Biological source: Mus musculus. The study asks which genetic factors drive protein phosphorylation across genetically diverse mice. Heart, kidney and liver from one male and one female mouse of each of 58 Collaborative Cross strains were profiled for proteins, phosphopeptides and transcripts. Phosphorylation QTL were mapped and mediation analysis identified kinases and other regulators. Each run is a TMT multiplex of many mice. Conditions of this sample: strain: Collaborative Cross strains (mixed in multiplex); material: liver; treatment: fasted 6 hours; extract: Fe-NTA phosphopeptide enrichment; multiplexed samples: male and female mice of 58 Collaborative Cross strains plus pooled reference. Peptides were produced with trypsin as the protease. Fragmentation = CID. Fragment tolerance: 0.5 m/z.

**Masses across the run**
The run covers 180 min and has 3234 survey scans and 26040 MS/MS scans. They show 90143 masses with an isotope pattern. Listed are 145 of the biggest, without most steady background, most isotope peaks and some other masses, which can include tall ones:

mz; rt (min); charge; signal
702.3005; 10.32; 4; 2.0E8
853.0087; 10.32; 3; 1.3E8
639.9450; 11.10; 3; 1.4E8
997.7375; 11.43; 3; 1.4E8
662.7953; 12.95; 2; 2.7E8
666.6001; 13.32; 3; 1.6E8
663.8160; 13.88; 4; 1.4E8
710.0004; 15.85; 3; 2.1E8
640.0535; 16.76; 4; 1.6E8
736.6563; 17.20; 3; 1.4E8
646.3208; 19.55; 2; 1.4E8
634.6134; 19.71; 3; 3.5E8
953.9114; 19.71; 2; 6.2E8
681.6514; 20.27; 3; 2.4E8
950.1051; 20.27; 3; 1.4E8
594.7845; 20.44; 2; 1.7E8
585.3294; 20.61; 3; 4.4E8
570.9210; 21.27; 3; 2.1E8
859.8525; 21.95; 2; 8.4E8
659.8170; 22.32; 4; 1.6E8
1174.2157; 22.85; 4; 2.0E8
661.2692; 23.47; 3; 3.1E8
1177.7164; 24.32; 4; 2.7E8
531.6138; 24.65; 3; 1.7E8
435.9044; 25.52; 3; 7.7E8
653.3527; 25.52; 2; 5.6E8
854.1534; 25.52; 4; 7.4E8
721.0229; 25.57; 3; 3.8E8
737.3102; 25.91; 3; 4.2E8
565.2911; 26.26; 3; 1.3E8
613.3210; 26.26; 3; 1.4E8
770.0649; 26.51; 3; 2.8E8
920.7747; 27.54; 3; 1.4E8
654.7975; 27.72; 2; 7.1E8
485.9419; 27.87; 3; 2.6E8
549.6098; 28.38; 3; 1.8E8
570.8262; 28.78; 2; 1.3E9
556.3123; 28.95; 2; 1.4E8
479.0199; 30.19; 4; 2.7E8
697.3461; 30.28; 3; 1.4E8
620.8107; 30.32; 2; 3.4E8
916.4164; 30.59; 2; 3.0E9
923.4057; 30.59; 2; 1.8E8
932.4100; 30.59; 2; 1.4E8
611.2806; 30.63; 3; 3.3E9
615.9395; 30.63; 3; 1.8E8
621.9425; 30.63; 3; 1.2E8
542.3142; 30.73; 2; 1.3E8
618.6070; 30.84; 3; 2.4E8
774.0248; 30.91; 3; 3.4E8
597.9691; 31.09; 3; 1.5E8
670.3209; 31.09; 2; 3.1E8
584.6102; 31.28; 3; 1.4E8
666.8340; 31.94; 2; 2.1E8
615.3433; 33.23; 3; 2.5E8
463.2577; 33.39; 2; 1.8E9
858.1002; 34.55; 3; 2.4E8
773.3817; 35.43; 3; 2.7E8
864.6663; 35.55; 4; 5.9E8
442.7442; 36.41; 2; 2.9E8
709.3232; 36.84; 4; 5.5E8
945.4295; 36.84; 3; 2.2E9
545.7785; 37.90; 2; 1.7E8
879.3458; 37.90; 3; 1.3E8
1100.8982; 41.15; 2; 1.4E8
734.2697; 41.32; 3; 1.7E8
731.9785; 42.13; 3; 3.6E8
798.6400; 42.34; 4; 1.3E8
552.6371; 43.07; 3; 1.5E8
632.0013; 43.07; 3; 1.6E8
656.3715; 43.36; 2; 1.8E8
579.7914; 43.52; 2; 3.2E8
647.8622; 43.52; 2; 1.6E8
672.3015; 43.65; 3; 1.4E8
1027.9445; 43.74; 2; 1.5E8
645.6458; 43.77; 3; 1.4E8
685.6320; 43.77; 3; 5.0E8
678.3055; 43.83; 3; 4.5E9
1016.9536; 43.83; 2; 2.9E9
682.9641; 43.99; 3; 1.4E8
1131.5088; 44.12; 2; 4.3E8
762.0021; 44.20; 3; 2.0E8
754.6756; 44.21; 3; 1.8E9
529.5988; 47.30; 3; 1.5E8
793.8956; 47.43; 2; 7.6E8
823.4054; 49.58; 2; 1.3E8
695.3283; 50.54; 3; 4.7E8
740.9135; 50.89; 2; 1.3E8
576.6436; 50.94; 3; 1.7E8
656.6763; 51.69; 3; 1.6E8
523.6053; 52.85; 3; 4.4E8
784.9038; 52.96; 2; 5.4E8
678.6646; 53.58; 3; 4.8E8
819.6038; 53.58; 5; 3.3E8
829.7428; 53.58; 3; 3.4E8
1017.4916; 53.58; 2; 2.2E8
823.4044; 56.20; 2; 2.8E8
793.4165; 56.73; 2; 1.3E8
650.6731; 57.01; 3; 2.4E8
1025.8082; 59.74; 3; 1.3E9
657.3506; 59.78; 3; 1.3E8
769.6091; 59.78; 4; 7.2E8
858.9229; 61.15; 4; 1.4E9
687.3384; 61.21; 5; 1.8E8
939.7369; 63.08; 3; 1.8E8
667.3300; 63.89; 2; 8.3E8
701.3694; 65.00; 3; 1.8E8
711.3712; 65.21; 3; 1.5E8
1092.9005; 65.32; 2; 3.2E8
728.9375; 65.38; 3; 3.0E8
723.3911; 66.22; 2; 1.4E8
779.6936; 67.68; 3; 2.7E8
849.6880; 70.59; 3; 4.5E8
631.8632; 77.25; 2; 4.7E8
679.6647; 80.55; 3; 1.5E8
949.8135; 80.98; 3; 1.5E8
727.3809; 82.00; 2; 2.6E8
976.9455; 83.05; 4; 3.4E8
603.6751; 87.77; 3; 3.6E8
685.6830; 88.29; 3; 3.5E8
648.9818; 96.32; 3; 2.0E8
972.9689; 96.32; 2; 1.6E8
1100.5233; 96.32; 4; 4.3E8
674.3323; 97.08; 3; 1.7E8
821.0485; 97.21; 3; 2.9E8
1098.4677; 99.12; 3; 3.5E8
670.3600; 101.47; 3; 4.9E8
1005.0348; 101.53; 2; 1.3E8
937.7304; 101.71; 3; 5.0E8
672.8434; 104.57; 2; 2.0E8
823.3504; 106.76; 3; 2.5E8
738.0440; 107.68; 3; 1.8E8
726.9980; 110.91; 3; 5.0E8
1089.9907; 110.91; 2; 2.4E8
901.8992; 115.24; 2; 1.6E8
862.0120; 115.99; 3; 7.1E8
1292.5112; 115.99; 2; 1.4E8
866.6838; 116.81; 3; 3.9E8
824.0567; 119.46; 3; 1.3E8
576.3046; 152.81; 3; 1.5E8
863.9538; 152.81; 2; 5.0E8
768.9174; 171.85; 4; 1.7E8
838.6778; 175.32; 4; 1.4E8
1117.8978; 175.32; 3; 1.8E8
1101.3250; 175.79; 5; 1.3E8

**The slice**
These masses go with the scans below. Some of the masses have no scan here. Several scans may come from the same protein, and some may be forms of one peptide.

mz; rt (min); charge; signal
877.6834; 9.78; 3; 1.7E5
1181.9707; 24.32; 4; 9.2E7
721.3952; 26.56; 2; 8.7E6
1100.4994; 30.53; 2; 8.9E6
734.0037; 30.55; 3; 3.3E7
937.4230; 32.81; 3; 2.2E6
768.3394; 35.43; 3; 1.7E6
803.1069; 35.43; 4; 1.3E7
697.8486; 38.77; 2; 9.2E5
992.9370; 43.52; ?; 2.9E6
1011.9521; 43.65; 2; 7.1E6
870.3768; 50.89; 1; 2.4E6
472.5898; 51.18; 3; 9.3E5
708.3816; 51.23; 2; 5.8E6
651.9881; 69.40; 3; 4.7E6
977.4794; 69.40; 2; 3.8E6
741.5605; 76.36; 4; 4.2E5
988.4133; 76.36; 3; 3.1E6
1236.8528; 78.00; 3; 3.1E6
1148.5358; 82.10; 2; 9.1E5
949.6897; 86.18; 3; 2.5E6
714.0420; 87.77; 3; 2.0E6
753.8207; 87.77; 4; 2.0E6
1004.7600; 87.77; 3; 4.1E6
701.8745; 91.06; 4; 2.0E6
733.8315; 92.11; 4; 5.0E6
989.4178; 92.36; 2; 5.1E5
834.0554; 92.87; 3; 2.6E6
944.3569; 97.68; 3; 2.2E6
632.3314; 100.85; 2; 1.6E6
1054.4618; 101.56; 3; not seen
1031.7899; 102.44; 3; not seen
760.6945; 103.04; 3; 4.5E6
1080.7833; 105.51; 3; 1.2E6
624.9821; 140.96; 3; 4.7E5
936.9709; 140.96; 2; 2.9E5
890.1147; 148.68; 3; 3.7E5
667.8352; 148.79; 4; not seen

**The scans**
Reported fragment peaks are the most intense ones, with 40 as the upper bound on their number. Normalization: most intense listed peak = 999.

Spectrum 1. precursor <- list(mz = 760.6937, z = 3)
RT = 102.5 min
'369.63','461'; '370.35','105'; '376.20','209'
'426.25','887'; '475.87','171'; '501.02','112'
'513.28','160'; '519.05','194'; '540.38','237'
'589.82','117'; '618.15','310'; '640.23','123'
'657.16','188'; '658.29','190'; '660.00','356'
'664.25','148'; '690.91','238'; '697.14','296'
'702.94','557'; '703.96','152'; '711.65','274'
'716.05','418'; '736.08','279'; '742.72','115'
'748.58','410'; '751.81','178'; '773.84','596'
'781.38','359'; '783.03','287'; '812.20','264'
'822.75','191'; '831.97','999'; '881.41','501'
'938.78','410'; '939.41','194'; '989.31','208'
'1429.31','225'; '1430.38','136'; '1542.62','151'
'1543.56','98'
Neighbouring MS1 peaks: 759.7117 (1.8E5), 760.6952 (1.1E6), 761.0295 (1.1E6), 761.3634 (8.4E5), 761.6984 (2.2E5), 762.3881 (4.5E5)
Proposed sequence: (ac)-METDVTS(ph)DTVEVLPQHK(tmt)
Reliability: fair, 75%
Other possibilities: (ac)-METDVTSDT(ph)VEVLPQHK(tmt) (speculative, 15%); (ac)-METDVT(ph)SDTVEVLPQHK(tmt) (speculative, 5%)
Protein: Acyl-CoA dehydrogenase family member 11 (Acad11, Q80XL6)
Ions assigned (first sequence): 831.97 y12++, 426.25 y5++, 702.94 y16+++, 881.41 y13++, 369.63 y4++, 938.78 y14++, 781.38 y11++, 660.00 y15+++, 618.15 b5, 783.03 y12-H3PO4++, 540.38 y7++, 1429.31 b12, 376.20 y1, 989.31 y15++, 519.05 b4, 475.87 y6++, 513.28 y2, 1542.62 b13, 1430.38 b12 isotope, 640.23 y9++, 589.82 y8++, 501.02 b8++ or b4-H2O, 1543.56 b13 isotope

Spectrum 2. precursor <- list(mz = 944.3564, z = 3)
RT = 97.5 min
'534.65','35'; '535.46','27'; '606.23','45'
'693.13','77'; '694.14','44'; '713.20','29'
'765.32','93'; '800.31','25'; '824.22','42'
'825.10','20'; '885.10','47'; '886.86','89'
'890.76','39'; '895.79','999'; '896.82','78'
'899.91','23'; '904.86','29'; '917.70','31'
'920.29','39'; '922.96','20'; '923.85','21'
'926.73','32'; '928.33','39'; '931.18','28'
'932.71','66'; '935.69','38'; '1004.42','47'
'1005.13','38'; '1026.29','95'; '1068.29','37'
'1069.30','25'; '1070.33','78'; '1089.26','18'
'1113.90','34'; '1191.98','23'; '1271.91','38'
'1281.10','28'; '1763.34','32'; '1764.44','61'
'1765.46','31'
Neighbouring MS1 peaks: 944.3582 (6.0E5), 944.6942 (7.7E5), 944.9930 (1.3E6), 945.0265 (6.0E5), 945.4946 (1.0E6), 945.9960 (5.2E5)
Proposed sequence: (tmt)-GVDFES(ph)DEDDDDDPFMSSSC(cam)PR
Reliability: tentative, 60%
Other possibilities: nothing close
Protein: Double-strand break repair protein MRE11 (Mre11, Q61216), if the peptide is right
Ions assigned: 886.86 y15++, 693.13 y6, 1004.42 b15++, 606.23 y5, 694.14 y6 isotope, 824.22 y7, 1068.29 y9, 534.65 y9++, 1763.34 b13, 1069.30 y9 isotope, 825.10 y7 isotope

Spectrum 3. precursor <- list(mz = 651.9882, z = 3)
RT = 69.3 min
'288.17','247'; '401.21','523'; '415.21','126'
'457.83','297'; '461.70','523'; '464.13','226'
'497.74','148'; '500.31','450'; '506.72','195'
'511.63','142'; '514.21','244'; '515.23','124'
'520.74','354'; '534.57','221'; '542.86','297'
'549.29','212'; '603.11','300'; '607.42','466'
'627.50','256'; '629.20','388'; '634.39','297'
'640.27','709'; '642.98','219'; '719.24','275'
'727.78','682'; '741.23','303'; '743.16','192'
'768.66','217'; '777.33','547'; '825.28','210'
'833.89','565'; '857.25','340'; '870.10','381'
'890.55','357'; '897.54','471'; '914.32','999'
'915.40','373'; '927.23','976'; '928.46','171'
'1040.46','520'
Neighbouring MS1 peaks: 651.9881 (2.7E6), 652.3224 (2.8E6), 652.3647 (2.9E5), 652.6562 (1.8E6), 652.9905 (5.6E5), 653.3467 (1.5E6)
Proposed sequence: (tmt)-SS(ph)QEEGIGNNEVILR
Reliability: fair, 80%
Other possibilities: (tmt)-S(ph)SQEEGIGNNEVILR (speculative, 15%)
Protein: Apolipoprotein N (Apon, G3X9D6)
Ions assigned (first sequence): 914.32 y8, 927.23 b6, 727.78 b11++, 833.89 b13++, 777.33 b12++, 401.21 y3, 1040.46 b7, 607.42 y11++, 500.31 y4, 629.20 y5, 870.10 b5, 915.40 y8 isotope, 890.55 b14++, 520.74 b7++, 857.25 y7, 741.23 b4, 457.83 y8++, 542.86 y10++, 288.17 y2, 514.21 y9++ or b3-H3PO4, 464.13 b6++, 549.29 b8++, 743.16 y6, 511.63 b7-H2O++

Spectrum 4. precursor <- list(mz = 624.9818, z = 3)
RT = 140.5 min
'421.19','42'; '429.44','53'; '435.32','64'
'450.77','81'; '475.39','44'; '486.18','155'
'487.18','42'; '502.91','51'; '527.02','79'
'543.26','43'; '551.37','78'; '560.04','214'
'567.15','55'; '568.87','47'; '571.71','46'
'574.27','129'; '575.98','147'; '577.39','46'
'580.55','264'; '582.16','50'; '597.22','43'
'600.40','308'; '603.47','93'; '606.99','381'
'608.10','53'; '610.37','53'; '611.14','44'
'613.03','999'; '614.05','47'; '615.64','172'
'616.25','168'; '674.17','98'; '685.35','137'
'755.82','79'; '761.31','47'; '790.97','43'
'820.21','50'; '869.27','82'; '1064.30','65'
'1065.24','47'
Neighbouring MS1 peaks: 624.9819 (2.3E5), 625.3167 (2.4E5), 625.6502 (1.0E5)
Proposed sequence: (tmt)-VIS(ph)FIENSSTPVDR
Reliability: good, 85%
Other possibilities: nothing close
Protein: TBC1 domain family member 23 (Tbc1d23, Q8K0F1)
Ions assigned: 600.40 b8++, 486.18 y4, 685.35 b10-H2O++, 674.17 y6, 869.27 b5, 450.77 b6-H3PO4++, 551.37 b8-H3PO4++, 761.31 y7, 487.18 y4 isotope

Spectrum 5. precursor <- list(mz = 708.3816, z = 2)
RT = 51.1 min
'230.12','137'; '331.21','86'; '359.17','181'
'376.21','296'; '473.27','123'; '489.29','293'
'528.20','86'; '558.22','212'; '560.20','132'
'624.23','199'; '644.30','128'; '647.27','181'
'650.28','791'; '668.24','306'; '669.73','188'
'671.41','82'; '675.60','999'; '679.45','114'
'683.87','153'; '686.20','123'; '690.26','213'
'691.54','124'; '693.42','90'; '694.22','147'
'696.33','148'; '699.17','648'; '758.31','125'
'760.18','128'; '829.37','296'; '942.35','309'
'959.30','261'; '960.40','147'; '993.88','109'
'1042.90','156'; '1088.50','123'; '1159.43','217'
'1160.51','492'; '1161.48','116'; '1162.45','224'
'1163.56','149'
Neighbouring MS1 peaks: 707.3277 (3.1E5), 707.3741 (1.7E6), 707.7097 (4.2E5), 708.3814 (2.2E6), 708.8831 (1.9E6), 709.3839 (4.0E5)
Proposed sequence: (tmt)-EGGSSLS(ph)IK(tmt)
Reliability: good, 95%
Other possibilities: nothing close
Protein: Insulin receptor (Insr, P15208)
Ions assigned: 699.17 prec-H2O++, 942.35 b8-H3PO4, 376.21 y1, 829.37 b7-H3PO4, 489.29 y2, 558.22 y3-H3PO4, 647.27 b5, 359.17 b1, 560.20 b4, 760.18 b6, 758.31 y5-H3PO4, 473.27 b3, 331.21 a1, 671.41 y4-H3PO4

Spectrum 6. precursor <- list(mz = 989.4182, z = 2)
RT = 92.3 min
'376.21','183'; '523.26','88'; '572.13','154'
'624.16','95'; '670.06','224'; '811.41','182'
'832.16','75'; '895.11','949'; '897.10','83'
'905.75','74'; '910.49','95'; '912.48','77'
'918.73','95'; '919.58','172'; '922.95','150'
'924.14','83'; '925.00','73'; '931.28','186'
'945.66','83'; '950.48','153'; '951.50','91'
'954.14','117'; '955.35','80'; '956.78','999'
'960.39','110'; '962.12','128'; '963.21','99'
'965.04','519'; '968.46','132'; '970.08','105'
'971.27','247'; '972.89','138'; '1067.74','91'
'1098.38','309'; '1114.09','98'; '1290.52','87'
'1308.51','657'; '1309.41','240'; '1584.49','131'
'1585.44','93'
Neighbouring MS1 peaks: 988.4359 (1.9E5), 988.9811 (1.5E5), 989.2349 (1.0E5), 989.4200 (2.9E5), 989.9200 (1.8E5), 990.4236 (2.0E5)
Proposed sequence: (ac)-M(ox)S(ph)PTDPLDDEDTFK(tmt)
Reliability: firm, 98%
Other possibilities: nothing close
Protein: Double-strand break repair protein MRE11 (Mre11, Q61216)
Ions assigned: 895.11 y13++, 1308.51 y9, 1098.38 y7, 1309.41 y9 isotope, 670.06 b5, 376.21 y1, 811.41 y12++, 572.13 b5-H3PO4, 1584.49 b13-H2O, 624.16 y3, 1585.44 b13-H2O isotope, 523.26 y2, 1290.52 y9-H2O, 897.10 b8-H3PO4

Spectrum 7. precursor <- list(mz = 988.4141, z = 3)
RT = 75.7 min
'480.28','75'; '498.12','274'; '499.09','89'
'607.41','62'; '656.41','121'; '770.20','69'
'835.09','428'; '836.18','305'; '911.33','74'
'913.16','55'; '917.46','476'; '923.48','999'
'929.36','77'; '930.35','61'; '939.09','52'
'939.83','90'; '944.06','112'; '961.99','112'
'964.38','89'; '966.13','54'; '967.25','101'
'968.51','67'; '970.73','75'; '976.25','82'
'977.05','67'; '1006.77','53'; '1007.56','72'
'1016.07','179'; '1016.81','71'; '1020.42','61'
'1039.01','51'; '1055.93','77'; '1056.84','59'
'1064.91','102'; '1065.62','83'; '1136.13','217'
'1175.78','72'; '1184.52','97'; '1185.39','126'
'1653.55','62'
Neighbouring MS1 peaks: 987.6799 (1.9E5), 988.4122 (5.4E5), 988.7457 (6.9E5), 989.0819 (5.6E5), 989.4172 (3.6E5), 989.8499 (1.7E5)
Proposed sequence: (tmt)-GQT(ph)PLTEGSEDLDGHS(ph)DPEESFAR
Reliability: good, 85%
Other possibilities: nothing close
Protein: Reticulophagy regulator 3 (Retreg3, Q9CQV4)
Ions assigned: 923.48 b15++, 835.09 y7, 498.12 b3-H3PO4 or b8-H3PO4++, 1136.13 y20++, 1016.07 b17-H3PO4++, 656.41 y11++, 1064.91 b17++ or b18-H3PO4++, 1184.52 y21++, 964.38 y17++, 1055.93 b17-H2O++, 480.28 y4, 1007.56 b16++, 770.20 y13++, 607.41 y11-H3PO4++

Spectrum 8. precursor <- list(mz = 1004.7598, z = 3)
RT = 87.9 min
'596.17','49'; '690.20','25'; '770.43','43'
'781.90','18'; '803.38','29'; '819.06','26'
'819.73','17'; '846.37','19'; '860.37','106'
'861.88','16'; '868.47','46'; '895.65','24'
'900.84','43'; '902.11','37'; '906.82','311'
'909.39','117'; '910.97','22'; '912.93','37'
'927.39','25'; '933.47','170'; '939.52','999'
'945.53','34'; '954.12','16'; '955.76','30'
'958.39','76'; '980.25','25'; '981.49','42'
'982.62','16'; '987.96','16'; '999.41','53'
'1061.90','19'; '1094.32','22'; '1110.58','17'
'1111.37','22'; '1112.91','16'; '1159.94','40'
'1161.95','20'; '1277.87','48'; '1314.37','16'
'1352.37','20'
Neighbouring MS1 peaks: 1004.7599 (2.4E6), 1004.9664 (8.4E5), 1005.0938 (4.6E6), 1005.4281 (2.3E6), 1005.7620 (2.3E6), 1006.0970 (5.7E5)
Proposed sequence: (tmt)-GPPDFS(ph)S(ph)DEEREPT(ph)PVLGSGASVGR
Reliability: good, 85%
Other possibilities: nothing close
Protein: Lamina-associated polypeptide 2, isoforms alpha/zeta (Tmpo, Q61033)
Ions assigned: 909.39 y24+++, 958.39 b14-H3PO4++, 999.41 y11, 596.17 b4, 981.49 y11-H2O, 1159.94 y21-H3PO4++, 803.38 y9, 819.06 b12-H3PO4++, 690.20 y8, 1094.32 b8-H3PO4, 910.97 y17++, 1352.37 b10-H3PO4, 1161.95 b17++, 982.62 y11-H2O isotope

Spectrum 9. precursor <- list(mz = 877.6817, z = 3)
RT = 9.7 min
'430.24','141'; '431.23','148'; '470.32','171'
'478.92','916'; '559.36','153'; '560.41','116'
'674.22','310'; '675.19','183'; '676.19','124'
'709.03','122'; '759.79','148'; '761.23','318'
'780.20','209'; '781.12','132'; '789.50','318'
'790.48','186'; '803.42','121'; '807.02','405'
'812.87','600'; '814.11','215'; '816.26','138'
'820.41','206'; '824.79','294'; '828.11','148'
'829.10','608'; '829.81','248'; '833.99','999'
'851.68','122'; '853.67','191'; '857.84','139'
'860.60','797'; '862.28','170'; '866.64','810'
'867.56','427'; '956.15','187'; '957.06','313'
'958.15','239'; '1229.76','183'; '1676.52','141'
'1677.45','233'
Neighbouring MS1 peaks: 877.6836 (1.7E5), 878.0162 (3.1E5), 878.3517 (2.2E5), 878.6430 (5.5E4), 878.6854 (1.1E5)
Proposed sequence: (tmt)-AEPM(ox)DTDDNS(ph)NC(cam)PGQNEQQR
Reliability: fair, 65%
Other possibilities: (tmt)-AEPM(ox)DT(ph)DDNSNC(cam)PGQNEQQR (speculative, 20%)
Protein: Mediator of RNA polymerase II transcription subunit 7 (Med7, Q9CZB6)
Ions assigned (first sequence): 478.92 y8++, 866.64 b14-H3PO4++, 829.10 b12-H2O++, 789.50 b12-H3PO4++ or b5, 674.22 y5 or b4, 956.15 y8, 862.28 a6 or y14-H2O++, 431.23 y3, 430.24 b2, 709.03 b11-H3PO4++

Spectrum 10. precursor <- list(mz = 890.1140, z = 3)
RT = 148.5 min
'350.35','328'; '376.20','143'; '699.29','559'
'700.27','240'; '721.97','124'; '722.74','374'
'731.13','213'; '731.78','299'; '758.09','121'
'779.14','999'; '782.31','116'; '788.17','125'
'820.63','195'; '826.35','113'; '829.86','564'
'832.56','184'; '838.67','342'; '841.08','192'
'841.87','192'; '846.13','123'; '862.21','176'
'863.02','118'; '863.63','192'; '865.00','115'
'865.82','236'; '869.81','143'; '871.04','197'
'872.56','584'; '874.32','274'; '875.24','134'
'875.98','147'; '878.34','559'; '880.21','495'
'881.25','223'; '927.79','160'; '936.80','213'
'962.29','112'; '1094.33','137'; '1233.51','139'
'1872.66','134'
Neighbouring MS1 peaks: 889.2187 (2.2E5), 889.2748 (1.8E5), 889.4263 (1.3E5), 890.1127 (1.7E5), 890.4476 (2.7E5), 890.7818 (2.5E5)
Proposed sequence: (tmt)-YFDEEFTAQTITIT(ph)PPEK(tmt)
Reliability: good, 90%
Other possibilities: nothing close
Protein: RAC-gamma serine/threonine-protein kinase (Akt3, Q9WUA6)
Ions assigned: 779.14 b11-H2O++, 829.86 b12-H2O++ or y13-H3PO4++, 699.29 y4, 878.34 y13++, 880.21 y5, 722.74 b10-H2O++, 838.67 b12++, 350.35 y4++, 731.78 b10++, 700.27 y4 isotope, 881.25 y5 isotope, 936.80 b14-H3PO4++, 376.20 y1, 1094.33 y7, 788.17 b11++, 782.31 y5-H3PO4

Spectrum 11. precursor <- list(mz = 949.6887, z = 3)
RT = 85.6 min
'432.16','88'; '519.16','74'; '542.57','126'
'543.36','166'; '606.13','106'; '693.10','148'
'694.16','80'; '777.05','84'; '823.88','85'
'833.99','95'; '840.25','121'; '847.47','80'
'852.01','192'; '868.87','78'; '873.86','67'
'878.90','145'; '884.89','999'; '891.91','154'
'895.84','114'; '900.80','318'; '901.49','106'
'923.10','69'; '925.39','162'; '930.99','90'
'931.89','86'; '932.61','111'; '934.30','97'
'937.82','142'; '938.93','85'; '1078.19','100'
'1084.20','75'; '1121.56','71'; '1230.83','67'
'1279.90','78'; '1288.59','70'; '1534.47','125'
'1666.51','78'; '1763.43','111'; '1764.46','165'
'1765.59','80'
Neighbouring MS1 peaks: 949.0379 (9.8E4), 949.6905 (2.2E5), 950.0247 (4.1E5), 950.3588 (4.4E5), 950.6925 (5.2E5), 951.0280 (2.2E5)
Proposed sequence: (tmt)-GVDFES(ph)DEDDDDDPFM(ox)SSSC(cam)PR
Reliability: good, 90%
Other possibilities: nothing close
Protein: Double-strand break repair protein MRE11 (Mre11, Q61216)
Ions assigned: 693.10 y6, 542.57 y9++, 840.25 y7, 1763.43 b13, 606.13 y5, 1078.19 b16++, 930.99 b14++, 432.16 y3, 694.16 y6 isotope, 1084.20 y9, 519.16 y4, 1121.56 b17++

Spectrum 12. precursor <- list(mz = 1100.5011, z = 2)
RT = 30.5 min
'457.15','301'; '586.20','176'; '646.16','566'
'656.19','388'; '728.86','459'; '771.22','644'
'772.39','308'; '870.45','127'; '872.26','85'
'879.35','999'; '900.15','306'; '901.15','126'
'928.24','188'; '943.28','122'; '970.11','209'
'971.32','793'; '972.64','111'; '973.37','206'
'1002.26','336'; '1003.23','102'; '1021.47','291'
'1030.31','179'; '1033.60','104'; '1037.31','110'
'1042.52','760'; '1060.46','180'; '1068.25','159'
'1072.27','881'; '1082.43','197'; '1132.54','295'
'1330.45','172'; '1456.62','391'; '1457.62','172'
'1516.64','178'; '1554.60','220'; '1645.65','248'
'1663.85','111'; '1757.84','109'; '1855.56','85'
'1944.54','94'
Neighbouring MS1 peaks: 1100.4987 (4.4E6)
Proposed sequence: (tmt)-DWDK(tmt)ES(ph)EGEEPAGGR
Reliability: firm, 99%
Other possibilities: nothing close
Protein: RRP15-like protein (Rrp15, Q9CYX7)
Ions assigned: 879.35 y14-H3PO4++, 646.16 b3, 728.86 y12-H3PO4++, 1456.62 y12-H3PO4, 457.15 y5, 1132.54 b5, 1645.65 b10-H3PO4, 1554.60 y12, 928.24 y14++, 1516.64 b9-H3PO4, 586.20 y6, 1457.62 y12-H3PO4 isotope, 1330.45 b7-H3PO4, 1068.25 y10, 1757.84 y14-H3PO4, 872.26 b10++ or b11-H3PO4++, 1855.56 y14

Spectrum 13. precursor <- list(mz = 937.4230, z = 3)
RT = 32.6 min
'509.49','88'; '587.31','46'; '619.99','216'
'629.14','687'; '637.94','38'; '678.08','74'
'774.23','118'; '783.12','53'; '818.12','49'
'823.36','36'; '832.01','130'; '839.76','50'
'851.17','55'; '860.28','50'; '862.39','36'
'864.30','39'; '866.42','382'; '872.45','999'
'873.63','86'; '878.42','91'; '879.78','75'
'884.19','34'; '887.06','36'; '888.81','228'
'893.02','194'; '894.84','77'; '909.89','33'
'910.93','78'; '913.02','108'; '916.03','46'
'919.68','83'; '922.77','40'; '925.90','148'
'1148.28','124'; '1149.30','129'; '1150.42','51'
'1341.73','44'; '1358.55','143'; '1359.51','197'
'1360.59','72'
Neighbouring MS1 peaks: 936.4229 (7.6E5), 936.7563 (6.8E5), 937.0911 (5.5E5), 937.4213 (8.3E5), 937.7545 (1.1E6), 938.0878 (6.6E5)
Proposed sequence: (tmt)-EQGTESRS(ph)ST(ph)PLPTVSSSAENTR
Reliability: speculative, 30%
Other possibilities: (tmt)-EQGTESRSS(ph)T(ph)PLPTVSSSAENTR (speculative, 25%); (tmt)-EQGTES(ph)RSST(ph)PLPTVSSSAENTR (speculative, 20%)
Protein: Lamina-associated polypeptide 2, isoforms alpha/zeta (Tmpo, Q61033), if the peptide is right
Ions assigned (first sequence): 888.81 y16-NH3++ or y16-H2O++, 1358.55 y13, 832.01 b12++, 1148.28 y11, 774.23 b5, 509.49 b7++, 851.17 y8, 783.12 b12-H3PO4++, 818.12 y22+++, 587.31 b9-H3PO4++

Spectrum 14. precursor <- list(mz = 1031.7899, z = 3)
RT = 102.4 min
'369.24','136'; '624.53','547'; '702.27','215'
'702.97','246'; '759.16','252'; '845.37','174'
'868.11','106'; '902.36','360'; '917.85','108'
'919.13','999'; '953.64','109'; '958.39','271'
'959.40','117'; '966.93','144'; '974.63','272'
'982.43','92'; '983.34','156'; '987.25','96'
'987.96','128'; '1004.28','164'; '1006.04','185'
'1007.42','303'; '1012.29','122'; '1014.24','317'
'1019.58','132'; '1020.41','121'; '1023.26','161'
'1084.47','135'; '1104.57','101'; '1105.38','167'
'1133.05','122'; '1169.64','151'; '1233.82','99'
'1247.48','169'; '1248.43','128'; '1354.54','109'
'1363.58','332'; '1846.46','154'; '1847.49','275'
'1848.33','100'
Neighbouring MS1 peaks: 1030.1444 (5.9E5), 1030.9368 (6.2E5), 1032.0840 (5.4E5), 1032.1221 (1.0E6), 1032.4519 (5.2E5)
Proposed sequence: (ac)-MES(ph)GTEEYELNGDLRPGSPGSPDALPPR
Reliability: fair, 65%
Other possibilities: (ac)-MESGT(ph)EEYELNGDLRPGSPGSPDALPPR (speculative, 25%)
Protein: Ninjurin-1 (Ninj1, O70131)
Ions assigned (first sequence): 624.53 y13++, 902.36 y18++, 1014.24 y20-H2O++ or y20-NH3++, 958.39 y19++, 759.16 y15++, 702.27 y14++, 845.37 y17++ or b14++, 1247.48 y13, 1023.26 y20++, 1846.46 b15, 369.24 y3, 1248.43 y13 isotope, 1354.54 b25-NH3++ or b25-H2O++, 868.11 b7-H2O, 1104.57 y21++, 1233.82 y23++

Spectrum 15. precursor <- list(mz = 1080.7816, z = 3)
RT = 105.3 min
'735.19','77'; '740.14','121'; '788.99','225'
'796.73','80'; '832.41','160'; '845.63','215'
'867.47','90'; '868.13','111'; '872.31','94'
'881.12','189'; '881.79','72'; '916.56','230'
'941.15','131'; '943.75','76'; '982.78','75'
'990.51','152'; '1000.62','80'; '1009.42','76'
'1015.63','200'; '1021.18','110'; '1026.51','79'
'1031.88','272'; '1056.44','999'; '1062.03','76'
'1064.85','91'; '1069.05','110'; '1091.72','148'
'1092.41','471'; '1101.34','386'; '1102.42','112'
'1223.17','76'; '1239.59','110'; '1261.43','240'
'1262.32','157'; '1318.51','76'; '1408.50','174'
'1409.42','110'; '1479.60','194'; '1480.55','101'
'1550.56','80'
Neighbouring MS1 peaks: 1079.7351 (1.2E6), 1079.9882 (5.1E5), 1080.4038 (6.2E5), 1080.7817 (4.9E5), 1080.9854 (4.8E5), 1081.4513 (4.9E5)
Proposed sequence: (tmt)-ATDSHS(ph)DS(ph)EEELAAFC(cam)PQLDDSTVAR
Reliability: speculative, 20%
Other possibilities: (tmt)-ATDS(ph)HSDS(ph)EEELAAFC(cam)PQLDDSTVAR (speculative, 20%); (tmt)-ATDS(ph)HS(ph)DSEEELAAFC(cam)PQLDDSTVAR (speculative, 20%); (tmt)-AT(ph)DSHSDS(ph)EEELAAFC(cam)PQLDDSTVAR (speculative, 10%)
Protein: Reticulophagy regulator 3 (Retreg3, Q9CQV4), if the peptide is right
Ions assigned (first sequence): 1092.41 b8-H3PO4, 1101.34 y10, 1261.43 y11, 916.56 b14++, 845.63 b12++, 1479.60 y13, 881.12 b13++, 1408.50 y12, 832.41 y15++ or b13-H3PO4++, 1262.32 y11 isotope, 990.51 b15++, 941.15 b15-H3PO4++ or y24-H2O+++, 740.14 y13++ or b11-H3PO4++, 1102.42 y10 isotope, 868.13 b14-H3PO4++, 1021.18 b16-H3PO4++, 1239.59 b19++, 1409.42 y12 isotope, 1480.55 y13 isotope, 872.31 b13-H2O++, 1550.56 y14, 796.73 b12-H3PO4++

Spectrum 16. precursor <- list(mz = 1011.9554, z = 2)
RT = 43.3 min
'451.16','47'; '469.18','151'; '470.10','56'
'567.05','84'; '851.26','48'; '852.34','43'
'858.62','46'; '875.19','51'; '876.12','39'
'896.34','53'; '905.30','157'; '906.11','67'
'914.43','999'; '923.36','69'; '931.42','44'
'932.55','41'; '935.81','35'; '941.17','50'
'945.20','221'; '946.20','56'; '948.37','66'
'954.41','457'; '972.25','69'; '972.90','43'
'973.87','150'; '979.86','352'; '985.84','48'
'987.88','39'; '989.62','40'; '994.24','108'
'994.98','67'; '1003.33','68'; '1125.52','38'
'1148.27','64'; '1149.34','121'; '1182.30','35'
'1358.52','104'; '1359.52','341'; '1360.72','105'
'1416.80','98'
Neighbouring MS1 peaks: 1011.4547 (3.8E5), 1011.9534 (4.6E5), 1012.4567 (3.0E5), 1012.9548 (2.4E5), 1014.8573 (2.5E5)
Proposed sequence: (tmt)-S(ph)ST(ph)PLPTVSSSAENTR
Reliability: speculative, 35%
Other possibilities: (tmt)-SS(ph)T(ph)PLPTVSSSAENTR (speculative, 25%); (tmt)-S(ph)S(ph)TPLPTVSSSAENTR (speculative, 15%)
Protein: Lamina-associated polypeptide 2, isoforms alpha/zeta (Tmpo, Q61033), if the peptide is right
Ions assigned (first sequence): 954.41 b6-H2O, 1358.52 y13, 567.05 b3-H3PO4, 972.25 b6, 1148.27 y11, 875.19 b5, 851.26 y8

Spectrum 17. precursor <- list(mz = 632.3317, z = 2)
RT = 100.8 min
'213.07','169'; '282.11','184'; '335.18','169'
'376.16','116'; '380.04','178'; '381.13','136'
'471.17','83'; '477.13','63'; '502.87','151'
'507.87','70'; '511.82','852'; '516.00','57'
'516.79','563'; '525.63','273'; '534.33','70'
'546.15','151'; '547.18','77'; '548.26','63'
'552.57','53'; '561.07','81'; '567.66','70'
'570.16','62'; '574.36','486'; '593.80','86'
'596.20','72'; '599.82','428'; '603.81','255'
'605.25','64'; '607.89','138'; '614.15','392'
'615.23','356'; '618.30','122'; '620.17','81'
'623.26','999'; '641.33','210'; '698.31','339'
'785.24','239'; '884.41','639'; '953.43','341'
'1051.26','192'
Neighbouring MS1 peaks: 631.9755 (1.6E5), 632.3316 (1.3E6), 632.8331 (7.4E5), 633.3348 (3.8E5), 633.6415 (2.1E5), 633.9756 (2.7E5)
Proposed sequence: (tmt)-LQGLGSVS(ph)PP
Reliability: firm, 99%
Other possibilities: nothing close
Protein: SEC14-like protein 4 (Sec14l4, Q8R0F9)
Ions assigned: 884.41 b7, 953.43 b8-H3PO4, 698.31 b5, 785.24 b6, 641.33 b4, 282.11 y3-H3PO4, 380.04 y3, 213.07 y2, 471.17 b2, 605.25 y6-H2O

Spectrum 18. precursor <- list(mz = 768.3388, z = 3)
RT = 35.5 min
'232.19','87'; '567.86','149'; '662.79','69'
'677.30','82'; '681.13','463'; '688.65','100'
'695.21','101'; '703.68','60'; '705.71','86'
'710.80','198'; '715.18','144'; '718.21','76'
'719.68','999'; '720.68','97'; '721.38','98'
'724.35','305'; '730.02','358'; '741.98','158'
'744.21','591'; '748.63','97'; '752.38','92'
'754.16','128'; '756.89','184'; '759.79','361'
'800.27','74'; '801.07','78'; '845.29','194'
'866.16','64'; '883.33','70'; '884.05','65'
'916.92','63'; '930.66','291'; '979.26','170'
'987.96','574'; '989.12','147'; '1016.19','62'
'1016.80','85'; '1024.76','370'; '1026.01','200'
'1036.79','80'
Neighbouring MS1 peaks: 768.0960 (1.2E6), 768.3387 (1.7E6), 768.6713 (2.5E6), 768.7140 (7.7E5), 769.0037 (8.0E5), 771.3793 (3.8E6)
Proposed sequence: (tmt)-SISC(cam)VS(ph)PEREENMENGR
Reliability: fair, 70%
Other possibilities: (tmt)-SIS(ph)C(cam)VSPEREENMENGR (speculative, 15%); (tmt)-S(ph)ISC(cam)VSPEREENMENGR (speculative, 10%)
Protein: Interferon regulatory factor 9 (Irf9, Q61179)
Ions assigned (first sequence): 681.13 y11++, 930.66 b14-H3PO4++, 845.29 b6-H3PO4 or y14-H3PO4++, 979.26 b14++, 567.86 y9++, 232.19 y2, 677.30 b4, 1036.79 b15++, 800.27 b12-H3PO4++, 866.16 b13-H3PO4++, 1016.19 b16-H3PO4++

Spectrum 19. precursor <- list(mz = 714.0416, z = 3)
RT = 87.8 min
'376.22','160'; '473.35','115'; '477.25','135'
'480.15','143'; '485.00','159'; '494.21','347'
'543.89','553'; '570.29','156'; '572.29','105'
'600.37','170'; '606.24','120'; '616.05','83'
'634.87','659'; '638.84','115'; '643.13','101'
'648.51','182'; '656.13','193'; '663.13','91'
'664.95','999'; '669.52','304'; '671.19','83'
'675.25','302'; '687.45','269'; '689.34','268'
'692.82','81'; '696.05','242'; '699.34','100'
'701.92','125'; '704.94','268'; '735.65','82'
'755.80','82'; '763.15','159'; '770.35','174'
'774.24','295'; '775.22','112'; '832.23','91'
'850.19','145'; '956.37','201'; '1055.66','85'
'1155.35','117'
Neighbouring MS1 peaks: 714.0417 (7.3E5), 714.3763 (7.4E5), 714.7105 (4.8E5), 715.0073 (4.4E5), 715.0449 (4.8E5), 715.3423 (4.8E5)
Proposed sequence: (tmt)-AYGIESHVLS(ph)PAETK(tmt)
Reliability: firm, 99%
Other possibilities: nothing close
Protein: Sarcosine dehydrogenase, mitochondrial (Sardh, Q99LB7)
Ions assigned: 634.87 b10-H3PO4++, 543.89 b8++, 494.21 b7++, 774.24 y5, 704.94 y11-H3PO4++, 689.34 y10++, 956.37 y7-H3PO4, 600.37 b9++, 376.22 y1, 763.15 b5, 850.19 b6, 477.25 y2, 606.24 y3, 775.22 y5 isotope, 832.23 b13++ or b6-H2O

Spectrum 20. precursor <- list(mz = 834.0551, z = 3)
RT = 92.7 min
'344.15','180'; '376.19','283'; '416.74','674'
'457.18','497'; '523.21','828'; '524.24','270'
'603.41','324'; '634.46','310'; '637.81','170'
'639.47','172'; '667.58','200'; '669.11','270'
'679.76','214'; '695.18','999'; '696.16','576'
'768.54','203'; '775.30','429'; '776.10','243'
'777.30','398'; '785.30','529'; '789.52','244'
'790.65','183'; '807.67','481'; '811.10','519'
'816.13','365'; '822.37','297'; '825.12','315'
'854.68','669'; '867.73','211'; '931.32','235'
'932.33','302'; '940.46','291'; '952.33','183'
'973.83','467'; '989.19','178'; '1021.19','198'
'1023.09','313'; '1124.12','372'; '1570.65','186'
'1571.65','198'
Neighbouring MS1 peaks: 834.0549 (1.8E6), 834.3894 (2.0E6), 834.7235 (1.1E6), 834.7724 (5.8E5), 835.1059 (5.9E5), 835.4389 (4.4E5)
Proposed sequence: (tmt)-NLPDS(ph)DSEEC(cam)LVHGDFK(tmt)
Reliability: good, 90%
Other possibilities: (tmt)-NLPDSDS(ph)EEC(cam)LVHGDFK(tmt) (speculative, 5%)
Protein: Acyl-CoA dehydrogenase family member 11 (Acad11, Q80XL6)
Ions assigned (first sequence): 695.18 y4, 523.21 y2, 416.74 y5++, 854.68 b13-H3PO4++, 696.16 y4 isotope, 785.30 b11++, 457.18 b2, 973.83 y14++, 775.30 y11++, 932.33 b14++, 940.46 b15-H3PO4++, 376.19 y1, 524.24 y2 isotope, 669.11 b4, 931.32 y6, 679.76 b10-H3PO4++, 667.58 y9++, 1571.65 b12-H3PO4 isotope, 1570.65 b12-H3PO4, 344.15 b1, 989.19 b15++

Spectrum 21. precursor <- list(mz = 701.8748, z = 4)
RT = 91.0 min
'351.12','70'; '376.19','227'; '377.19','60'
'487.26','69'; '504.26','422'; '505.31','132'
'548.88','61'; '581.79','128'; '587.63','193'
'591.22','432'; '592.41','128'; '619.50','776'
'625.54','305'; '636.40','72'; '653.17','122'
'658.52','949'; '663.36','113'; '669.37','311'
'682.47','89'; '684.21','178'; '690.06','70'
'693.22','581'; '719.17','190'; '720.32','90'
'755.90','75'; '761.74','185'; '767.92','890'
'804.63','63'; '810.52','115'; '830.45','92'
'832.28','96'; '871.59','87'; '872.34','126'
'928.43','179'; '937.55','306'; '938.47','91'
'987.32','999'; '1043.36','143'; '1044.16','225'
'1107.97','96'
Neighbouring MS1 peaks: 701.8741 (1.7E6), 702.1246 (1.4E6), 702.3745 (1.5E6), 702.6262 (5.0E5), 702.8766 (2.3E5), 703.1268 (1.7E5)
Proposed sequence: (tmt)-ISEM(ox)GGK(tmt)DS(ph)AETLVLQSQK(tmt)
Reliability: tentative, 50%
Other possibilities: (tmt)-IS(ph)EM(ox)GGK(tmt)DSAETLVLQSQK(tmt) (speculative, 20%); (tmt)-ISEM(ox)GGK(tmt)DSAET(ph)LVLQSQK(tmt) (speculative, 15%)
Protein: Apolipoprotein N (Apon, G3X9D6)
Ions assigned (first sequence): 987.32 b14++, 591.22 y3, 504.26 y2, 937.55 b13++, 376.19 y1, 719.17 y4, 928.43 b13-H2O++, 1043.36 b15++, 505.31 y2 isotope, 592.41 y3 isotope, 872.34 b12-NH3++ or b12-H2O++, 1107.97 b16++, 832.28 y5 or b12-H3PO4++, 830.45 b11++, 720.32 y4 isotope, 351.12 y4-H2O++, 487.26 y2-NH3, 377.19 y1 isotope

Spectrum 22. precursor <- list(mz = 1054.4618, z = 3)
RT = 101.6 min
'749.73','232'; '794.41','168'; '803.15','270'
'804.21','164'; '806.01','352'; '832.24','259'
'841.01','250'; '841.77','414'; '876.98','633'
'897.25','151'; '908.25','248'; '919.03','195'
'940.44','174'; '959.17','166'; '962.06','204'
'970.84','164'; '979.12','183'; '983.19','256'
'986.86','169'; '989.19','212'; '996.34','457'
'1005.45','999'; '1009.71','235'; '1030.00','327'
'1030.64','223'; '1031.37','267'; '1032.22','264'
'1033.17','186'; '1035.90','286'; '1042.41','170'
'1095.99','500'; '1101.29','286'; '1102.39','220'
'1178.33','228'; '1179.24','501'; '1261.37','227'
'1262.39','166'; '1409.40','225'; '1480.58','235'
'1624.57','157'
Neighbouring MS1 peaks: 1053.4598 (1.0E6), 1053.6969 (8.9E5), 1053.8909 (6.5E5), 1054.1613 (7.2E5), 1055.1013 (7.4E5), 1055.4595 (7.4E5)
Proposed sequence: (tmt)-ATDS(ph)HSDSEEELAAFC(cam)PQLDDSTVAR picked at isotope +1
Reliability: speculative, 25%
Other possibilities: (tmt)-ATDSHS(ph)DSEEELAAFC(cam)PQLDDSTVAR picked at isotope +1 (speculative, 20%); (tmt)-ATDSHSDS(ph)EEELAAFC(cam)PQLDDSTVAR picked at isotope +1 (speculative, 20%); (tmt)-AT(ph)DSHSDSEEELAAFC(cam)PQLDDSTVAR picked at isotope +1 (speculative, 10%)
Protein: Reticulophagy regulator 3 (Retreg3, Q9CQV4), if the peptide is right
Ions assigned (first sequence): 876.98 b14++, 841.77 b13++, 806.01 b12++, 1030.00 b17-H3PO4++, 1101.29 y10, 803.15 b5-H2O, 832.24 y15++ or b13-H2O++, 908.25 b6, 1261.37 y11, 1030.64 b16++, 1102.39 y10 isotope, 1262.39 y11 isotope, 804.21 b5-H2O isotope, 897.25 y16++

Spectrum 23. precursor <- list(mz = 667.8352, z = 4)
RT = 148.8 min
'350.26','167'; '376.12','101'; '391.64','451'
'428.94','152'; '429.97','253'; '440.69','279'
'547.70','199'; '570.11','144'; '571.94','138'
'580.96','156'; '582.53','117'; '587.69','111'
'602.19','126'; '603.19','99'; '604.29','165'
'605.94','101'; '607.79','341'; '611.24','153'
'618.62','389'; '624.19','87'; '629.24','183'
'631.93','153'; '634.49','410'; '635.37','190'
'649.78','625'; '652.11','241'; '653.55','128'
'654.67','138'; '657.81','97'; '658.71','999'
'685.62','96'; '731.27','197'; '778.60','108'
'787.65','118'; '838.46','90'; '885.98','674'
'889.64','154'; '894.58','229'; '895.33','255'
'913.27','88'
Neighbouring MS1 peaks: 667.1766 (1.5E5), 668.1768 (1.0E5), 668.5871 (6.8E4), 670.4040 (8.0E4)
The same neutral mass as scan 10, in a different charge state and at about the same time. Shared peaks include scan 10's b12++, y1 and y4++.
Proposed sequence: (tmt)-YFDEEFTAQTITIT(ph)PPEK(tmt)
Reliability: good, 90%
Other possibilities: nothing close
Protein: RAC-gamma serine/threonine-protein kinase (Akt3, Q9WUA6)
Ions assigned: 885.98 b13-H2O++, 391.64 y5-H3PO4++, 731.27 b10++, 350.26 y4++, 602.19 y3, 376.12 y1, 605.94 y9-H3PO4++, 838.46 b12++, 913.27 b5

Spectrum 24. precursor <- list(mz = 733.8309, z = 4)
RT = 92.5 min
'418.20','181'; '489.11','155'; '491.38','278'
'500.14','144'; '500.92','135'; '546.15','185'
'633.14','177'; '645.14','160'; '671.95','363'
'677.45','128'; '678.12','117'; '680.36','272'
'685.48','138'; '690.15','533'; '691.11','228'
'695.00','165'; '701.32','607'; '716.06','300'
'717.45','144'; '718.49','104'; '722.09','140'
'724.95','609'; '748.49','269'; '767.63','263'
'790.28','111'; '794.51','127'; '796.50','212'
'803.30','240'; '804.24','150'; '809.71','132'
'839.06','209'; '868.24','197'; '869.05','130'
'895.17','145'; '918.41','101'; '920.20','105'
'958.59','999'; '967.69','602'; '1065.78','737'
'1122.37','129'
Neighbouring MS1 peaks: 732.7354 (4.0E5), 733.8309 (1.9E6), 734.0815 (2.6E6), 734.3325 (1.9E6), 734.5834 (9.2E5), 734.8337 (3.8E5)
Proposed sequence: (tmt)-GPPDFS(ph)S(ph)DEEREPTPVLGSGASVGR
Reliability: speculative, 35%
Other possibilities: (tmt)-GPPDFS(ph)SDEEREPT(ph)PVLGSGASVGR (speculative, 30%); (tmt)-GPPDFSS(ph)DEEREPT(ph)PVLGSGASVGR (speculative, 20%)
Protein: Lamina-associated polypeptide 2, isoforms alpha/zeta (Tmpo, Q61033)
Ions assigned (first sequence): 1065.78 b16++, 967.69 b14++, 690.15 y8, 803.30 y9, 691.11 y8 isotope, 868.24 b12++ or b13-H3PO4++, 546.15 y6, 418.20 y4, 633.14 y7, 489.11 y5, 804.24 y9 isotope, 500.14 y11++, 1122.37 b17++, 918.41 b14-H3PO4++

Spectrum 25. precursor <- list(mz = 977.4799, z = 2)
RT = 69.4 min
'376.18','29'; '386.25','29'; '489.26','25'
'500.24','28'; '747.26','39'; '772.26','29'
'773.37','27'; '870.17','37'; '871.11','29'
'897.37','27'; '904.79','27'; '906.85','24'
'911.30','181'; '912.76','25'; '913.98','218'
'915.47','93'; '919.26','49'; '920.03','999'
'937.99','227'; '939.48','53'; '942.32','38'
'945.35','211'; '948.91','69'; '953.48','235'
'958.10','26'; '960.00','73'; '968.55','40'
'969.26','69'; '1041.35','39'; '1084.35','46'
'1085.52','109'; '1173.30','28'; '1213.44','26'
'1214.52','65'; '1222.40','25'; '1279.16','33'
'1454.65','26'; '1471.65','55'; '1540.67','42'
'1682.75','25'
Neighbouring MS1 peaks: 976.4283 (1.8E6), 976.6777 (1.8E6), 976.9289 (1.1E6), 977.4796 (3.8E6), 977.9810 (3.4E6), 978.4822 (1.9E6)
Proposed sequence: (tmt)-S(ph)SQEEGIGNNEVILR
Reliability: tentative, 45%
Other possibilities: (tmt)-SS(ph)QEEGIGNNEVILR (tentative, 45%)
Protein: Apolipoprotein N (Apon, G3X9D6)
Ions assigned (first sequence): 1540.67 y14-NH3, 968.55 prec-H2O++, 942.32 b7-H3PO4, 870.17 b5, 772.26 b5-H3PO4, 386.25 b2-H3PO4, 500.24 y4, 897.37 y8-NH3, 1454.65 b11

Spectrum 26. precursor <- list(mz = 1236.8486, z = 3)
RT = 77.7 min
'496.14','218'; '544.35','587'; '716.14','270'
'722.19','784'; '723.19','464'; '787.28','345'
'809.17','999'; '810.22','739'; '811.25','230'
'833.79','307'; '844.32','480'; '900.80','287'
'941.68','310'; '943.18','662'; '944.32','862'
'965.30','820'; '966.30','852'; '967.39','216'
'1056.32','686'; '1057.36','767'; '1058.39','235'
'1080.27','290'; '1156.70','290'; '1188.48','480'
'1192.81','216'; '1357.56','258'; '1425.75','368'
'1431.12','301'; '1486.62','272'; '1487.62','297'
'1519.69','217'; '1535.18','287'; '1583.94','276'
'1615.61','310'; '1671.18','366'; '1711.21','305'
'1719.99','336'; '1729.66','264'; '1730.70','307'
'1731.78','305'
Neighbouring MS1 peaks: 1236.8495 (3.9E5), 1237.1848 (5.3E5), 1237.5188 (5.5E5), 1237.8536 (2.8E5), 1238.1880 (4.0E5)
Proposed sequence: (tmt)-AQDATAGVLWNEEDT(ph)DEDEDDDGVSPESHPR
Reliability: tentative, 60%
Other possibilities: (tmt)-AQDATAGVLWNEEDTDEDEDDDGVS(ph)PESHPR (speculative, 25%)
Protein: 28S rRNA (cytosine-C(5))-methyltransferase (Nop2, Q922K7)
Ions assigned (first sequence): 809.17 y7, 965.30 y9, 722.19 y6, 1056.32 b9, 943.18 b8, 544.35 b3, 844.32 b7, 723.19 y6 isotope, 787.28 b6, 1730.70 b14 isotope, 1080.27 y10, 716.14 b5, 1729.66 b14, 496.14 y4

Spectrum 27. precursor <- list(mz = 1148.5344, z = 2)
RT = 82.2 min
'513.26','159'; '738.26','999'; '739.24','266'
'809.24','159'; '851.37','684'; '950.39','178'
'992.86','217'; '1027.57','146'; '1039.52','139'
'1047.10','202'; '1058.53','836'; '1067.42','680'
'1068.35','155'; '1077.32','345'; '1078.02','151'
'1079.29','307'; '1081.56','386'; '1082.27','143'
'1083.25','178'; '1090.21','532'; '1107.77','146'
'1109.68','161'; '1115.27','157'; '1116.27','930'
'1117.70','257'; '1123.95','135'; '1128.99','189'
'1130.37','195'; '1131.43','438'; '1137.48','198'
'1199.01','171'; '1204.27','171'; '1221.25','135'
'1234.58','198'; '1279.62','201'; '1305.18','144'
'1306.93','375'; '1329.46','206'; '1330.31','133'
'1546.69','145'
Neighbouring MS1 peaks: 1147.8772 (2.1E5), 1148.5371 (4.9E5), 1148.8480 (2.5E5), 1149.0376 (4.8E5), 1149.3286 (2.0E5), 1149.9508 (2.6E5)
Proposed sequence: (ac)-M(ox)ETDVTS(ph)DTVEVLPQHK(tmt)
Reliability: tentative, 40%
Other possibilities: (ac)-M(ox)ET(ph)DVTSDTVEVLPQHK(tmt) (speculative, 25%); (ac)-M(ox)ETDVT(ph)SDTVEVLPQHK(tmt) (speculative, 20%)
Protein: Acyl-CoA dehydrogenase family member 11 (Acad11, Q80XL6)
Ions assigned (first sequence): 738.26 y4, 851.37 y5, 1079.29 y7, 739.24 y4 isotope, 1279.62 y9, 950.39 y6, 513.26 y2

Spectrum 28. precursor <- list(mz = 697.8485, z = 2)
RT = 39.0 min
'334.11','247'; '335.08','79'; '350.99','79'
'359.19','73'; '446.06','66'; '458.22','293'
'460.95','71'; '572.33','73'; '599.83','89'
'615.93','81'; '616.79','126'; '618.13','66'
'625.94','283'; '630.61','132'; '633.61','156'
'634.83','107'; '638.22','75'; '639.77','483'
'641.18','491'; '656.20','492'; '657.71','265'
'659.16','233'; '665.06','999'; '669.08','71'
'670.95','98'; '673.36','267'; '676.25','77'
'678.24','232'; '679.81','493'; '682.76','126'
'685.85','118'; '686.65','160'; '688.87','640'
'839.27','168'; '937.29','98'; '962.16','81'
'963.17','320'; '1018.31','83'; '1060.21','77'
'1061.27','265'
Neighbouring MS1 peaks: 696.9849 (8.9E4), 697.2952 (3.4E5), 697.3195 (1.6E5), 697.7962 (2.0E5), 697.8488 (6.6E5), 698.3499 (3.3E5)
Proposed sequence: (tmt)-LDNS(ph)PISSPR
Reliability: firm, 98%
Other possibilities: nothing close
Protein: Zinc finger, C3H1-type containing (Zfc3h1, B2RT41)
Ions assigned: 688.87 prec-H2O++, 656.20 y6, 641.18 b4-H3PO4, 458.22 b2, 839.27 y8-H3PO4, 937.29 y8, 1018.31 b7-H2O, 638.22 y6-H2O, 359.19 y3, 572.33 b3, 446.06 y4

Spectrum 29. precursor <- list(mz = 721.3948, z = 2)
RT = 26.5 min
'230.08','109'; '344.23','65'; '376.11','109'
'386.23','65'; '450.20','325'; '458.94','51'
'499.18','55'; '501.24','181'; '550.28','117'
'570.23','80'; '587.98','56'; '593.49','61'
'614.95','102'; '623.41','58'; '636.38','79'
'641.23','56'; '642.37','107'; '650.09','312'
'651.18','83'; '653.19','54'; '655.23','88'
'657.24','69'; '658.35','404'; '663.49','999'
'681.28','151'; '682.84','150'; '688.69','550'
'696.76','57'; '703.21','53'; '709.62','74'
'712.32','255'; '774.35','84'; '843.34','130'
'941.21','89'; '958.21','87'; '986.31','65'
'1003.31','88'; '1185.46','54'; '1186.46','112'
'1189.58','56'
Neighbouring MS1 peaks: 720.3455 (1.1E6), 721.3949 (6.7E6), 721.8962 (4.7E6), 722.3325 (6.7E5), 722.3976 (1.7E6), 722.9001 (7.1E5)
Proposed sequence: (tmt)-RDS(ph)TPSLK(tmt)
Reliability: tentative, 55%
Other possibilities: (tmt)-RDSTPS(ph)LK(tmt) (speculative, 5%); (tmt)-RDS(ph)VLGEK(tmt) (speculative, 5%)
Protein: Low density lipoprotein receptor adapter protein 1 (Ldlrap1, Q8C142), if the peptide is right
Ions assigned (first sequence): 650.09 b3-H2O, 712.32 prec-H2O++, 501.24 b2, 843.34 y6-H3PO4, 376.11 y1, 941.21 y6, 655.23 y4-H2O, 958.21 y7-H3PO4, 774.35 y5, 570.23 b3-H3PO4, 386.23 b1

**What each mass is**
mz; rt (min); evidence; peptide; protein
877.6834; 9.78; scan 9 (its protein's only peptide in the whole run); (tmt)-AEPM(ox)DTDDNS(ph)NC(cam)PGQNEQQR (site uncertain); Med7 (rests on one peptide)
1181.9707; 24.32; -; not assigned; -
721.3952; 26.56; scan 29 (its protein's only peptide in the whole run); (tmt)-RDS(ph)TPSLK(tmt) (uncertain); Ldlrap1, if the peptide is right (rests on one peptide)
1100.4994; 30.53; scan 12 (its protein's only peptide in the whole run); (tmt)-DWDK(tmt)ES(ph)EGEEPAGGR; Rrp15 (rests on one peptide)
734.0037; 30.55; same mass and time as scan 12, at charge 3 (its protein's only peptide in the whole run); (tmt)-DWDK(tmt)ES(ph)EGEEPAGGR; Rrp15 (rests on one peptide)
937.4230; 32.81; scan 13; (tmt)-EQGTESRS(ph)ST(ph)PLPTVSSSAENTR (only a guess); Tmpo, if the peptide is right
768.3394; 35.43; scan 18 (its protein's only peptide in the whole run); (tmt)-SISC(cam)VS(ph)PEREENMENGR (site uncertain); Irf9 (rests on one peptide)
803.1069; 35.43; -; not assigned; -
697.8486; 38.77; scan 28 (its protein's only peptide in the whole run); (tmt)-LDNS(ph)PISSPR; Zfc3h1 (rests on one peptide)
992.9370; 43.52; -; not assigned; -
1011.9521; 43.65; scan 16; (tmt)-S(ph)ST(ph)PLPTVSSSAENTR (only a guess); Tmpo, if the peptide is right
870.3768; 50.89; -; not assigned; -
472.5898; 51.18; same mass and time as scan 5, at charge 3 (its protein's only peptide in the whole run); (tmt)-EGGSSLS(ph)IK(tmt); Insr (rests on one peptide)
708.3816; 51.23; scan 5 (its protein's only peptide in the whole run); (tmt)-EGGSSLS(ph)IK(tmt); Insr (rests on one peptide)
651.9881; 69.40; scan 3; (tmt)-SS(ph)QEEGIGNNEVILR (site uncertain); Apon
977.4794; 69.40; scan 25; (tmt)-S(ph)SQEEGIGNNEVILR (site uncertain); Apon
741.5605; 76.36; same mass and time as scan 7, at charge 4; (tmt)-GQT(ph)PLTEGSEDLDGHS(ph)DPEESFAR; Retreg3
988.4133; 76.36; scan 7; (tmt)-GQT(ph)PLTEGSEDLDGHS(ph)DPEESFAR; Retreg3
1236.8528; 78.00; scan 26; (tmt)-AQDATAGVLWNEEDT(ph)DEDEDDDGVSPESHPR (site uncertain); Nop2
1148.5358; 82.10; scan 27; (ac)-M(ox)ETDVTS(ph)DTVEVLPQHK(tmt) (site uncertain); Acad11
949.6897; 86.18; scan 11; (tmt)-GVDFES(ph)DEDDDDDPFM(ox)SSSC(cam)PR; Mre11
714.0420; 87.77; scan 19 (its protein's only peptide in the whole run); (tmt)-AYGIESHVLS(ph)PAETK(tmt); Sardh (rests on one peptide)
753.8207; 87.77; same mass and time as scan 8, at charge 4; (tmt)-GPPDFS(ph)S(ph)DEEREPT(ph)PVLGSGASVGR; Tmpo
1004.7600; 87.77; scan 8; (tmt)-GPPDFS(ph)S(ph)DEEREPT(ph)PVLGSGASVGR; Tmpo
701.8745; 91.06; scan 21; (tmt)-ISEM(ox)GGK(tmt)DS(ph)AETLVLQSQK(tmt) (site uncertain); Apon
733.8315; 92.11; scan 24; (tmt)-GPPDFS(ph)S(ph)DEEREPTPVLGSGASVGR (site uncertain); Tmpo
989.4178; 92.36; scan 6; (ac)-M(ox)S(ph)PTDPLDDEDTFK(tmt); Mre11
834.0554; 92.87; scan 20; (tmt)-NLPDS(ph)DSEEC(cam)LVHGDFK(tmt) (site uncertain); Acad11
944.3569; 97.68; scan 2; (tmt)-GVDFES(ph)DEDDDDDPFMSSSC(cam)PR (uncertain); Mre11, if the peptide is right
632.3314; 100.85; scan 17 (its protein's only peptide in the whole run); (tmt)-LQGLGSVS(ph)PP; Sec14l4 (rests on one peptide)
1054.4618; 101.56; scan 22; (tmt)-ATDS(ph)HSDSEEELAAFC(cam)PQLDDSTVAR picked at isotope +1 (only a guess); Retreg3, if the peptide is right
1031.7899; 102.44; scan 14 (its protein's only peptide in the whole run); (ac)-MES(ph)GTEEYELNGDLRPGSPGSPDALPPR (site uncertain); Ninj1 (rests on one peptide)
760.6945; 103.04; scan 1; (ac)-METDVTS(ph)DTVEVLPQHK(tmt) (site uncertain); Acad11
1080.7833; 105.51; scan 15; (tmt)-ATDSHS(ph)DS(ph)EEELAAFC(cam)PQLDDSTVAR (only a guess); Retreg3, if the peptide is right
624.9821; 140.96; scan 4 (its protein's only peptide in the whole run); (tmt)-VIS(ph)FIENSSTPVDR; Tbc1d23 (rests on one peptide)
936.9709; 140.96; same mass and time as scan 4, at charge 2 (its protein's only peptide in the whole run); (tmt)-VIS(ph)FIENSSTPVDR; Tbc1d23 (rests on one peptide)
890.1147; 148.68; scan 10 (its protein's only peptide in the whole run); (tmt)-YFDEEFTAQTITIT(ph)PPEK(tmt); Akt3 (rests on one peptide)
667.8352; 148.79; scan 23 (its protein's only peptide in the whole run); (tmt)-YFDEEFTAQTITIT(ph)PPEK(tmt); Akt3 (rests on one peptide)

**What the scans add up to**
- Scans 1, 20 and 27: 2 peptides of Acyl-CoA dehydrogenase family member 11 (Acad11, Q80XL6). These scans cover residues 1-17 and 206-222 of its 779 residues.
- Scans 3, 21 and 25: 2 peptides of Apolipoprotein N (Apon, G3X9D6). These scans cover residues 95-128 of its 251 residues.
- Scans 6 and 11: 2 peptides of Double-strand break repair protein MRE11 (Mre11, Q61216). These scans cover residues 1-14 and 681-702 of its 706 residues. Scan 2 may belong here too.